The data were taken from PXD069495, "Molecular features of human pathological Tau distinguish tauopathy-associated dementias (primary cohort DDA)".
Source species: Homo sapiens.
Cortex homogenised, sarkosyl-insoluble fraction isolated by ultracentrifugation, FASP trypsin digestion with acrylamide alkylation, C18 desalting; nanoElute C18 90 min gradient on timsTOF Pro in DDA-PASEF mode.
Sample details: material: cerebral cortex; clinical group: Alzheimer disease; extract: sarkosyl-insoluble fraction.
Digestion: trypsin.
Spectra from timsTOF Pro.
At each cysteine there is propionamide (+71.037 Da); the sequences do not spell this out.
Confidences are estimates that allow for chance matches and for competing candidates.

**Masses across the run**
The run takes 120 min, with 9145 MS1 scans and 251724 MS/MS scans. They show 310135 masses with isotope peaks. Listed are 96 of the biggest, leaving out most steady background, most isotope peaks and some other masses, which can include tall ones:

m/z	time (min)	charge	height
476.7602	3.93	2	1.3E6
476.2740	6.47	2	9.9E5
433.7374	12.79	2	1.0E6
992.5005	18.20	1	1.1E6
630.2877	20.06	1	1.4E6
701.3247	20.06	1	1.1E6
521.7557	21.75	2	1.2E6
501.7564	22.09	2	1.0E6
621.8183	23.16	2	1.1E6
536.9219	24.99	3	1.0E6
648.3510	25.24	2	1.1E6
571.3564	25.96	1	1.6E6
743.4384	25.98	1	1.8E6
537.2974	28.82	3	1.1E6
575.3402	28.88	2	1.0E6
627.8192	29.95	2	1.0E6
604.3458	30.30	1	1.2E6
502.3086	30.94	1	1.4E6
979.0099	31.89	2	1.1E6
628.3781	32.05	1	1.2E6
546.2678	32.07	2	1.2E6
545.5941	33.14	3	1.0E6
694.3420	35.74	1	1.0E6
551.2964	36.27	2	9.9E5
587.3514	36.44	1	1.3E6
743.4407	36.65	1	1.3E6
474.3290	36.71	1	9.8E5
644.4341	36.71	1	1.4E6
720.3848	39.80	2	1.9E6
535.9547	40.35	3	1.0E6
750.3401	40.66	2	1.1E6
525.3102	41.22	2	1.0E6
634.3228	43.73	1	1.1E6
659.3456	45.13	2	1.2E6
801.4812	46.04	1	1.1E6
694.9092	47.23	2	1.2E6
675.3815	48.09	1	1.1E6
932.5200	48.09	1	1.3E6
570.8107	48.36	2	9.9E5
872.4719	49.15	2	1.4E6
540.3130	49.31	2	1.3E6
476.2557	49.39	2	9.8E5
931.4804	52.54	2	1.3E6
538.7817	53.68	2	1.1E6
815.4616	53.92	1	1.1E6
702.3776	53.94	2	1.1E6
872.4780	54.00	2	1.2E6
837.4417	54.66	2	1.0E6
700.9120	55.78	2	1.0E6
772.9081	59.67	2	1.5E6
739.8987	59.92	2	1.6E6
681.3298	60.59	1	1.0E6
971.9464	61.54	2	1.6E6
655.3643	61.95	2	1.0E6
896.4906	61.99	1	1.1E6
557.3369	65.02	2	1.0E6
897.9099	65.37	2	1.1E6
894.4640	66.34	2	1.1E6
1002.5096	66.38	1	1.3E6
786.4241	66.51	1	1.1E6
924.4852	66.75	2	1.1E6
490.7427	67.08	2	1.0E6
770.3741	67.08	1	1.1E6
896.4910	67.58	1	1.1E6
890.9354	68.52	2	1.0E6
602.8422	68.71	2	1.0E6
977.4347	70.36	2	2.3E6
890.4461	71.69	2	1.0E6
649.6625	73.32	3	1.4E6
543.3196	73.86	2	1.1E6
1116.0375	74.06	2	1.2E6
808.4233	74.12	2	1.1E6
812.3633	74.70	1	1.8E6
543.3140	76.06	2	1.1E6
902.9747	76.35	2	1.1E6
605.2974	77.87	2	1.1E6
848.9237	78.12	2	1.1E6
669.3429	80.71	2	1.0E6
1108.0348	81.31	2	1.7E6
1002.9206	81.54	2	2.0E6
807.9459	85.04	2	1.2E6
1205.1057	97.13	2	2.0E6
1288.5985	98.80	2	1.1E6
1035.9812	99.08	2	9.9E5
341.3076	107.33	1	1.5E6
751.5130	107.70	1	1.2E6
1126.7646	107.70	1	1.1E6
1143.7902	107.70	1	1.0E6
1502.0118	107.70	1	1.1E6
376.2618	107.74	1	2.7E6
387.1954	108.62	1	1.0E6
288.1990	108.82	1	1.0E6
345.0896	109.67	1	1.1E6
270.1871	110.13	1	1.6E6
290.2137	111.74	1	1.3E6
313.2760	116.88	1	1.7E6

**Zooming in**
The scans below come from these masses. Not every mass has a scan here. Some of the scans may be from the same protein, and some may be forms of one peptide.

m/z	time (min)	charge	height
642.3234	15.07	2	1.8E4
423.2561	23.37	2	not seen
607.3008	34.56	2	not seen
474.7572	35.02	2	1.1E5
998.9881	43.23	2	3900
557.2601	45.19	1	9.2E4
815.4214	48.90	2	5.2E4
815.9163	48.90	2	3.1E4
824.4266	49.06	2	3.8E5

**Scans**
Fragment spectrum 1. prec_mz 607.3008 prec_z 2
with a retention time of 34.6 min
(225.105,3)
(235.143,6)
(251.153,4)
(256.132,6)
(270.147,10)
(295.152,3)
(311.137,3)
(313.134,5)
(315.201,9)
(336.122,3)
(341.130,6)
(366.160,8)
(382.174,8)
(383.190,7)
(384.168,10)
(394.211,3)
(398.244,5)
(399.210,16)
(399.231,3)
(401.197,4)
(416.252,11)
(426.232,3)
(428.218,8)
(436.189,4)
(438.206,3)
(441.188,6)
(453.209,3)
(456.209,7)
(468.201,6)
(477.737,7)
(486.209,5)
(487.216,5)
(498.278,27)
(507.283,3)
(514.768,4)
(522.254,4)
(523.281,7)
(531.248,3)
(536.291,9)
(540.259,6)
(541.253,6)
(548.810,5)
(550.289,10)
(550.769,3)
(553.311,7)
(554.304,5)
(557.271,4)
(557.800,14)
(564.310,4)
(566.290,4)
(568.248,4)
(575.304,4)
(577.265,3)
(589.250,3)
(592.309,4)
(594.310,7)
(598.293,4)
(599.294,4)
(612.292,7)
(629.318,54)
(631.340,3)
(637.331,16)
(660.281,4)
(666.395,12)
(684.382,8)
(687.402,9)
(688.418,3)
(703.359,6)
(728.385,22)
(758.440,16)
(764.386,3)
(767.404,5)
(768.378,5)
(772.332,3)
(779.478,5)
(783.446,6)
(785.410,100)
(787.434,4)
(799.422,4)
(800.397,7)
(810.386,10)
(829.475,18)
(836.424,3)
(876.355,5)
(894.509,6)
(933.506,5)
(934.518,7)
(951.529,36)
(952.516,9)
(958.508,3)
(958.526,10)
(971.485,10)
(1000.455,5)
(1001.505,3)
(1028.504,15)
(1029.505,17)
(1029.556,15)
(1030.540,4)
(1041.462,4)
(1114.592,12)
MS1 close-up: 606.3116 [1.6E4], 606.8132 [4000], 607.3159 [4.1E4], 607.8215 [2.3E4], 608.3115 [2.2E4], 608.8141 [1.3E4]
Marked peaks: 785.410 [y7], 629.318 [y5], 498.278 [y4], 728.385 [y6], 1029.505 [y9 M+1], 399.210 [y3], 1028.504 [y9], 971.485 [y8], 477.737 [y8-NH3²⁺], 612.292 [y5-NH3], 468.201 [b5-H2O], 768.378 [y7-NH3], 767.404 [y7-H2O], 486.209 [b5], 598.293 [precursor-H2O²⁺], 568.248 [b6-NH3], 295.152 [y2-NH3]
Call: ANGWGVMVSHR
Match confidence: high
From: Alpha-enolase (ENO1, P06733)

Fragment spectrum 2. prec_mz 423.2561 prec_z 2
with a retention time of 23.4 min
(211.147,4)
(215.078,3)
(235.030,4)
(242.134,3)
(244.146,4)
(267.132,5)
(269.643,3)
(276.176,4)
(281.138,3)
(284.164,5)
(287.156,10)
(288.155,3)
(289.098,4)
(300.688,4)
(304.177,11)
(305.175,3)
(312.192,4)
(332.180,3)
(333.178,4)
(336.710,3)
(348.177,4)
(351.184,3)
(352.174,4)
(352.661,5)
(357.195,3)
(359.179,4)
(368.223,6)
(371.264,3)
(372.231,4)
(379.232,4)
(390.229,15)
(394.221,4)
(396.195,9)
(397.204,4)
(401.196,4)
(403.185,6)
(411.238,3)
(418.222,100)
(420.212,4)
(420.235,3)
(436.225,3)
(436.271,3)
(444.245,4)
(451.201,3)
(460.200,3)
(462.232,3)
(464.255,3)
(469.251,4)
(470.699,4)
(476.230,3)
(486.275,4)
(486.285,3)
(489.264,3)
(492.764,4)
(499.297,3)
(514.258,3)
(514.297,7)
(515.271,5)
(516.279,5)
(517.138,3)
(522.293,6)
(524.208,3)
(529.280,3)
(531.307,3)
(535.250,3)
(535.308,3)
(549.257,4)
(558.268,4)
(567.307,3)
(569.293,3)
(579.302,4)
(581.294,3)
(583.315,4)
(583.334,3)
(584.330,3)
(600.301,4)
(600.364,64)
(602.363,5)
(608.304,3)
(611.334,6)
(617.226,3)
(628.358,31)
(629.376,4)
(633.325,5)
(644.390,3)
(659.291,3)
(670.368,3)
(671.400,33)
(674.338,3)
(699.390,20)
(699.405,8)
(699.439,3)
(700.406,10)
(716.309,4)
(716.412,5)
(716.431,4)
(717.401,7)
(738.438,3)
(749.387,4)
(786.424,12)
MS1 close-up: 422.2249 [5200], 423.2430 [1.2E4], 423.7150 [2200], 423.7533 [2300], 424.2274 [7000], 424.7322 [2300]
Marked peaks: 418.222 [b3], 600.364 [a5], 671.400 [a6], 628.358 [b5], 699.390 [b6], 390.229 [a3], 304.177 [b2], 287.156 [b2-NH3], 611.334 [b5-NH3], 515.271 [b4], 401.196 [b3-NH3]
Call: FRNPLAK
Match confidence: medium
From: Alpha-enolase (ENO1, P06733), if the peptide is right

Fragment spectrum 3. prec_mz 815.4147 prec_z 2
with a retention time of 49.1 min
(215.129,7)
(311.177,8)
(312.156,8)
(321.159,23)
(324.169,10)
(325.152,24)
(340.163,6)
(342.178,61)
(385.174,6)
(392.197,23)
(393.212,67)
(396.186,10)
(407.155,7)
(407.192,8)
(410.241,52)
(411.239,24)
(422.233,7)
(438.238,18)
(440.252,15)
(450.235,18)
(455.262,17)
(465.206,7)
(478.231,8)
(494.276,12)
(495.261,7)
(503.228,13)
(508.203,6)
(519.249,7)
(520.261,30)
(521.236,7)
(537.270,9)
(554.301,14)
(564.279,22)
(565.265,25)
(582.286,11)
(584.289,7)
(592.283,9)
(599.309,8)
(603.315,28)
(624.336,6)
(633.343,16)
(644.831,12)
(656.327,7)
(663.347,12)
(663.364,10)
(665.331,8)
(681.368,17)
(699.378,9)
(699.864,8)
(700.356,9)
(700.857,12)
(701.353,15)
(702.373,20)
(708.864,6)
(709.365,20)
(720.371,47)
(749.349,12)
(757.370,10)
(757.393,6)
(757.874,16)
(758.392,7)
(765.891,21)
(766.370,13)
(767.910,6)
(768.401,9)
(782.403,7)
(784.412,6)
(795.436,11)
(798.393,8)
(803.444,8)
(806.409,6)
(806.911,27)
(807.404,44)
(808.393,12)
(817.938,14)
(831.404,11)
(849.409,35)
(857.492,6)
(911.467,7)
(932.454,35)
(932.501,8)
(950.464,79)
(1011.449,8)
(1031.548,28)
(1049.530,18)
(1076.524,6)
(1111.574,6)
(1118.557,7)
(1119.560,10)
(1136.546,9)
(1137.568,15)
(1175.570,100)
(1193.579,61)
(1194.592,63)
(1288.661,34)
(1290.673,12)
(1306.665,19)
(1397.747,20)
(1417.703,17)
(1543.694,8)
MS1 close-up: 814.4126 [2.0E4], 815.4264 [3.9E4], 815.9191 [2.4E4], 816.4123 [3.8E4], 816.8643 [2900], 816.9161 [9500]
Marked peaks: 1175.570 [y11], 950.464 [y8], 342.178 [b3], 720.371 [y6], 849.409 [y7], 932.454 [y8-H2O], 1288.661 [y12], 520.261 [y4], 806.911 [precursor-NH3²⁺], 325.152 [b3-NH3], 392.197 [y3], 321.159 [y2], 564.279 [b6-NH3], 765.891 [y14²⁺], 702.373 [y6-H2O], 438.238 [b4-NH3], 1049.530 [y9], 455.262 [b4], 757.874 [y14-NH3²⁺ M+1], 633.343 [y5], 701.353 [y13-NH3²⁺ M+2], 503.228 [y4-NH3], 700.857 [y13-NH3²⁺ M+1], 494.276 [b5-H2O], 663.347 [b7-NH3], 644.831 [y12²⁺], 831.404 [y7-H2O], 324.169 [b3-H2O], 1119.560 [y10 M+1], 757.370 [y14-NH3²⁺], 700.356 [y13-NH3²⁺], 699.864 [y13-H2O²⁺], 1118.557 [y10], 495.261 [b5-NH3], 806.409 [precursor-H2O²⁺], 708.864 [y13²⁺]
Call: VNQIGS[-18.0106]VTESIQACK
Match confidence: low
Close rivals: VNQIGS[-18.0106]VTESLQACK - low
I/L variants: identical fragment masses.
From: Alpha-enolase (ENO1, P06733) (or a close relative)

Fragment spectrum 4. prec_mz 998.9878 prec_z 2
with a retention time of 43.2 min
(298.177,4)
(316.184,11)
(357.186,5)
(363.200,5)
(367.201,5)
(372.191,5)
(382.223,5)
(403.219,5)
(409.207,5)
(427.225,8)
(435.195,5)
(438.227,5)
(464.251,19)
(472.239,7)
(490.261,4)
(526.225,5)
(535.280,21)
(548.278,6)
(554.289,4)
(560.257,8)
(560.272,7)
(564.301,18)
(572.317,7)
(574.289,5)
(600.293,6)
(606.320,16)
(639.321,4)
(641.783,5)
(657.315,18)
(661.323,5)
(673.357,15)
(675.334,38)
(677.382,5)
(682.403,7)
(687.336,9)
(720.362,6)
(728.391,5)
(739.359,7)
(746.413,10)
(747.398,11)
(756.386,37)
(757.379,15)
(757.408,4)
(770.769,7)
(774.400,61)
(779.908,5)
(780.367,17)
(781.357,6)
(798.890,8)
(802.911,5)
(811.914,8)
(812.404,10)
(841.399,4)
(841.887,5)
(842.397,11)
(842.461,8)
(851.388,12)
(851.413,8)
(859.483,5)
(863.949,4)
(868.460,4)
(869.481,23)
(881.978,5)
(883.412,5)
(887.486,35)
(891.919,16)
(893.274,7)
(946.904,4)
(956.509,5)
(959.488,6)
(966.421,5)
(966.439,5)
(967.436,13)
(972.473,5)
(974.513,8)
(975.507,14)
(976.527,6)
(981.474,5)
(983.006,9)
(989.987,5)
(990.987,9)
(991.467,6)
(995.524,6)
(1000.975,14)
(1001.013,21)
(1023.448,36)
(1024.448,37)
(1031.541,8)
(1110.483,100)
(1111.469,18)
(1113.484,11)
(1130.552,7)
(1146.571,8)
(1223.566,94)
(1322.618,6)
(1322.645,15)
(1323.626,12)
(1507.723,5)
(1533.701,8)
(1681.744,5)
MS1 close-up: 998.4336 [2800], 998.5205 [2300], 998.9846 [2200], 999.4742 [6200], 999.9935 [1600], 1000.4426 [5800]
Marked peaks: 1110.483 [y11], 1223.566 [y12], 774.400 [b8], 675.334 [b7], 756.386 [b8-H2O], 1024.448 [y10 M+1], 1023.448 [y10], 887.486 [b9], 869.481 [b9-H2O], 535.280 [y5], 464.251 [y4], 657.315 [b7-H2O], 780.367 [y7], 891.919 [y18²⁺], 606.320 [y6], 757.379 [b8-NH3], 1322.645 [y13], 316.184 [b3], 851.413 [y8], 1031.541 [b11], 1146.571 [b12], 974.513 [b10], 1533.701 [b16], 472.239 [b5-H2O], 956.509 [b10-H2O], 403.219 [b4], 883.412 [y18-NH3²⁺], 966.439 [y9], 1507.723 [y15], 372.191 [SGQV internal], 363.200 [y3], 989.987 [precursor-H2O²⁺], 841.399 [y17²⁺], 298.177 [b3-H2O]
Call: TLTSSGQVISGDACAATSTR
Match confidence: high
From: Kinesin-like protein KIF21B (KIF21B, O75037)

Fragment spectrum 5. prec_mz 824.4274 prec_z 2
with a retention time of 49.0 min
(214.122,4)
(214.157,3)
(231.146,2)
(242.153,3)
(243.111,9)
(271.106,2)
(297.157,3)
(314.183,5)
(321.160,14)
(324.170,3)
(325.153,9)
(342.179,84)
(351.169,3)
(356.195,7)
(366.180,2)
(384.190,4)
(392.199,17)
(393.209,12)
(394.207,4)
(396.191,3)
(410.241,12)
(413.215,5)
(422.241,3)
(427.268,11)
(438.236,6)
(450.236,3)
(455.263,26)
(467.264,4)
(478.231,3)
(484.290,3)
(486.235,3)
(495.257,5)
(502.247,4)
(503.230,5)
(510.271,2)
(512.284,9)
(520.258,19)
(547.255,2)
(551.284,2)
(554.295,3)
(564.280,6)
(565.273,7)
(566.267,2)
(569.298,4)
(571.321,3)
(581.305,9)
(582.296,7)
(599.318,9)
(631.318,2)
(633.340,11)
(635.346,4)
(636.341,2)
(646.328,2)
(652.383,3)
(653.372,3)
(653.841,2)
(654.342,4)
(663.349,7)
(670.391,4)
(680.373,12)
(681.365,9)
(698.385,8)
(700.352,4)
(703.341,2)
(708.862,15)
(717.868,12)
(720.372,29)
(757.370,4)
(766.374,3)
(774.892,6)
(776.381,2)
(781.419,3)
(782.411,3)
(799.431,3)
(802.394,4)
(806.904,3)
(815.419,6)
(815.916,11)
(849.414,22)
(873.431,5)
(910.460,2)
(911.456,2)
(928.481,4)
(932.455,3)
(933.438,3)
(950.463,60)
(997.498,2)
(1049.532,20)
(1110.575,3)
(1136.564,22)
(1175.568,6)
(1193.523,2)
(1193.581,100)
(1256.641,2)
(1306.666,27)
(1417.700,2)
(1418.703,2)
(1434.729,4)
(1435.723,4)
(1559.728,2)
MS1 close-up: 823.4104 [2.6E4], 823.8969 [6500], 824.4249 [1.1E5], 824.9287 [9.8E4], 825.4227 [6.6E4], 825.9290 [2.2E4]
Marked peaks: 1193.581 [y11], 342.179 [b3], 950.463 [y8], 720.372 [y6], 1306.666 [y12], 455.263 [b4], 1136.564 [y10], 849.414 [y7], 1049.532 [y9], 520.258 [y4], 392.199 [y3], 708.862 [y13-H2O²⁺], 321.160 [y2], 717.868 [y13²⁺], 680.373 [b7-H2O], 427.268 [a4], 815.916 [precursor-NH3²⁺], 633.340 [y5], 581.305 [b6-H2O], 681.365 [b7-NH3], 243.111 [NQ internal], 599.318 [b6], 325.153 [b3-NH3], 512.284 [b5], 698.385 [b7], 356.195 [NQI internal], 582.296 [b6-NH3], 438.236 [b4-NH3], 1175.568 [y11-H2O], 815.419 [precursor-H2O²⁺], 774.892 [y14²⁺], 314.183 [a3], 495.257 [b5-NH3], 503.230 [y4-NH3], 413.215 [NQIG internal], 502.247 [y4-H2O], 1435.723 [y13 M+1], 670.391 [a7], 214.122 [b2], 928.481 [b9], 1434.729 [y13], 799.431 [b8], 766.374 [y14-NH3²⁺], 781.419 [b8-H2O], 933.438 [y8-NH3], 484.290 [a5], 932.455 [y8-H2O], 324.170 [b3-H2O], 782.411 [b8-NH3], 1110.575 [b11-H2O], 571.321 [a6], 653.841 [y12²⁺], 997.498 [b10-H2O], 911.456 [b9-NH3], 910.460 [b9-H2O], 1418.703 [y13-NH3 M+1], 1256.641 [b12], 1417.700 [y13-NH3], 703.341 [y6-NH3]
Call: VNQIGSVTESLQACK
Match confidence: medium
Close rivals: VNQIGSVTESIQACK - very low
I/L variants: identical fragment masses.
From: Alpha-enolase (ENO1, P06733) (or a close relative)

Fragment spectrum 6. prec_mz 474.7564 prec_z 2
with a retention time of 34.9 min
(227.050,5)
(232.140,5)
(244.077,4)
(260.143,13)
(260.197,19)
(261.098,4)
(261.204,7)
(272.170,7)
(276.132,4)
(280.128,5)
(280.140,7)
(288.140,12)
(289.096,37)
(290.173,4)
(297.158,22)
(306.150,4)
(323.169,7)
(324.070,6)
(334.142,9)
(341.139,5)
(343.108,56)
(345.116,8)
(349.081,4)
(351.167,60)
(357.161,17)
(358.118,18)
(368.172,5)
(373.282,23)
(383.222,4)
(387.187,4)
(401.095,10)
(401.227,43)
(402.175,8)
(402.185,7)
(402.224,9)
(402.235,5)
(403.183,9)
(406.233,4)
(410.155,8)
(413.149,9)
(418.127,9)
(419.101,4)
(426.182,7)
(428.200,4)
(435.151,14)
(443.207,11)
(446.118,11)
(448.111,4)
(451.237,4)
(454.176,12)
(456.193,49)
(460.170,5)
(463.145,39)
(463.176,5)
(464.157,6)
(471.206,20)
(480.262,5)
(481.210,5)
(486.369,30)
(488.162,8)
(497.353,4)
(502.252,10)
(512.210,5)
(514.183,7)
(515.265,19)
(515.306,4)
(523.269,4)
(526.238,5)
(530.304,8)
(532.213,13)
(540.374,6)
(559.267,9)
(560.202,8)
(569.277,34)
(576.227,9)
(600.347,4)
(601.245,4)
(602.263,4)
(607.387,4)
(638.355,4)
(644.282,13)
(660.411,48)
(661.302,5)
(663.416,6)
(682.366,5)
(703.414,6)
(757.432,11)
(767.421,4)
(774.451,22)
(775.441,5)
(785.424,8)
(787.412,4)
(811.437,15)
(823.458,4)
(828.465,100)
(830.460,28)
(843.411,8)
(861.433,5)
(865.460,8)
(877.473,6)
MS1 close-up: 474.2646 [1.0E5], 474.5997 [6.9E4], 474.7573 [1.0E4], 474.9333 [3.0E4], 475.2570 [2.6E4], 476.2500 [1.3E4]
Marked peaks: 660.411 [y5], 463.145 [b3], 289.096 [b2], 486.369 [y4], 373.282 [y3], 774.451 [y6], 260.197 [y2], 515.265 [NCLL internal], 435.151 [a3], 757.432 [y6-NH3], 446.118 [b3-NH3], 576.227 [b4], 261.098 [a2]
Call: CNCLLLK
Match confidence: fairly high
From: Alpha-enolase (ENO1, P06733) (or a close relative)

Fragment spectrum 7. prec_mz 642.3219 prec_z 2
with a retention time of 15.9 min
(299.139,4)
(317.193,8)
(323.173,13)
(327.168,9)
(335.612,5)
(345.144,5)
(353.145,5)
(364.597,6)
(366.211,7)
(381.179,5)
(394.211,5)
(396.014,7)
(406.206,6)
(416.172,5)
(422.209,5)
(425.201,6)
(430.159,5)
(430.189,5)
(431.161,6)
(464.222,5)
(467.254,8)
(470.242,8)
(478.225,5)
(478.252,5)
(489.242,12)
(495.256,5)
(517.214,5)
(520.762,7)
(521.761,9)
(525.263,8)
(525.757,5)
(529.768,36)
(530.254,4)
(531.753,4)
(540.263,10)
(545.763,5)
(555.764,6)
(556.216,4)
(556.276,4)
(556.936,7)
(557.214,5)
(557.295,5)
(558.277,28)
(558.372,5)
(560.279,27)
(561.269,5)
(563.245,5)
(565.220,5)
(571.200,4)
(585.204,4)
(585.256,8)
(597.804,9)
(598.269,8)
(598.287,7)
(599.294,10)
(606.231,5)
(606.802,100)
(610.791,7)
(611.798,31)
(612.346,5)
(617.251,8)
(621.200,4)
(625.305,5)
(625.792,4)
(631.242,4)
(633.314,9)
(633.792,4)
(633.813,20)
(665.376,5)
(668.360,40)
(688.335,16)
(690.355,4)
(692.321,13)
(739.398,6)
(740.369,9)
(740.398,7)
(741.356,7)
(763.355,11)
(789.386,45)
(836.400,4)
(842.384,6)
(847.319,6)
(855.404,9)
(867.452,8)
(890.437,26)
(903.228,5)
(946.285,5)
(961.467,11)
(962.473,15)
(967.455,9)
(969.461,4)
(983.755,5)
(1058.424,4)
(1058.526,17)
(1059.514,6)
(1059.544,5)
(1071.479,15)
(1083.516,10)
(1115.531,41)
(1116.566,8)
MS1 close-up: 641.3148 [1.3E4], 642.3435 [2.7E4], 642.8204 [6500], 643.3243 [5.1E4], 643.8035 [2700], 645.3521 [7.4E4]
Marked peaks: 606.802 [y13²⁺], 789.386 [y8], 529.768 [y11²⁺], 558.277 [y12²⁺], 560.279 [y6], 890.437 [y9], 633.813 [precursor-NH3²⁺], 1058.526 [y11], 688.335 [y7], 323.173 [b4], 489.242 [y5], 961.467 [y10], 597.804 [y13-H2O²⁺], 327.168 [GPAT internal], 967.455 [b11], 633.314 [precursor-H2O²⁺], 317.193 [y3], 598.287 [y13-NH3²⁺], 520.762 [y11-H2O²⁺], 366.211 [a5], 495.256 [b6], 394.211 [b5]
Call: APGPATTQAGDAAR
Match confidence: high
From: Synaptogyrin-3 (SYNGR3, O43761)

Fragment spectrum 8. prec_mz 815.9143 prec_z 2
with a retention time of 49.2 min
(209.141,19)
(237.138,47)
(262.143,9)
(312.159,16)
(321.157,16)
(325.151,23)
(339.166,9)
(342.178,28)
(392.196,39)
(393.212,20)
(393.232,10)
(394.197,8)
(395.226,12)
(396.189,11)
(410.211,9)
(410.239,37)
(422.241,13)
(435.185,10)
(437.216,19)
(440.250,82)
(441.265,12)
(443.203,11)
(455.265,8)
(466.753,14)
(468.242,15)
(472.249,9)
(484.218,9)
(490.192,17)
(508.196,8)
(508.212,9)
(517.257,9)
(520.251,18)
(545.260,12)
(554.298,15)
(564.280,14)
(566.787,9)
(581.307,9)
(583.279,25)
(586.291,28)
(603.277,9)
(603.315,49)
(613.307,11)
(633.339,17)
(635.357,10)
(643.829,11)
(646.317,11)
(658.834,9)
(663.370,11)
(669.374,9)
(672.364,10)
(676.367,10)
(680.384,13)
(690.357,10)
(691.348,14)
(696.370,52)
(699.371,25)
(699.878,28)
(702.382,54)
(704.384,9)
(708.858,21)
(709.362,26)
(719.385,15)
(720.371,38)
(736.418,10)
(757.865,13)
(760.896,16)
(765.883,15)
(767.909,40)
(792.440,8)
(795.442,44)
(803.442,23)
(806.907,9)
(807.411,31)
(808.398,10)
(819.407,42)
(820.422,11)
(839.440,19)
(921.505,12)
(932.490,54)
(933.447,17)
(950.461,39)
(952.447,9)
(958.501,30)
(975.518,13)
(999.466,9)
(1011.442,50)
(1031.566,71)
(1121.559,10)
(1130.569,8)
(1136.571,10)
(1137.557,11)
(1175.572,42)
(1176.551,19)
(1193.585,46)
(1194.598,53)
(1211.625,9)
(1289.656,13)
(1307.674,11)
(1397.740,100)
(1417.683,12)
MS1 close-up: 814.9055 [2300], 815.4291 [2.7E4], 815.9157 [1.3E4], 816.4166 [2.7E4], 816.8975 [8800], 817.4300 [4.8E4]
Marked peaks: 1194.598 [y11 M+1], 1193.585 [y11], 1175.572 [y11-H2O], 392.196 [y3], 950.461 [y8], 720.371 [y6], 709.362 [y13²⁺], 325.151 [b3], 1176.551 [y11-NH3], 520.251 [y4], 933.447 [y8-NH3], 633.339 [y5], 321.157 [y2], 564.280 [b6-H2O], 1289.656 [y12-NH3], 757.865 [y14-NH3²⁺], 1417.683 [y13], 396.189 [NQ[-17.0265]IG internal], 1136.571 [y10], 339.166 [NQ[-17.0265]I internal], 806.907 [precursor-H2O²⁺]
Call: VNQ[-17.0265]IGSVTESIQACK
Match confidence: very low
Close rivals: VNQ[-17.0265]IGSVTESLQACK - very low; VN[-17.0265]QIGSVTESIQACK - very low
From: Alpha-enolase (ENO1, P06733) (or a close relative), if the peptide is right

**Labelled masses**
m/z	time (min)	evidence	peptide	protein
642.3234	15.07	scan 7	APGPATTQAGDAAR	SYNGR3
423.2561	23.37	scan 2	FRNPLAK (uncertain)	ENO1, if the peptide is right
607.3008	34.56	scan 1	ANGWGVMVSHR	ENO1
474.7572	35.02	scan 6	CNCLLLK	ENO1 (or a close relative)
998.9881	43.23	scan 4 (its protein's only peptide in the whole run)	TLTSSGQVISGDACAATSTR	KIF21B (rests on one peptide)
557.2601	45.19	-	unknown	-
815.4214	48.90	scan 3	VNQIGS[-18.0106]VTESIQACK (I or L uncertain)	ENO1 (or a close relative)
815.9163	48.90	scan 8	VNQ[-17.0265]IGSVTESIQACK (only a guess)	ENO1 (or a close relative), if the peptide is right
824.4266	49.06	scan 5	VNQIGSVTESLQACK (I or L uncertain)	ENO1 (or a close relative)

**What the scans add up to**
- Scans 1, 3, 5 and 6: 4 peptides of Alpha-enolase (ENO1, P06733). These scans cover residues 337-358 and 362-372 of its 434 residues. 3 of the peptides could also come from a close relative. Scans 2 and 8 may belong here too.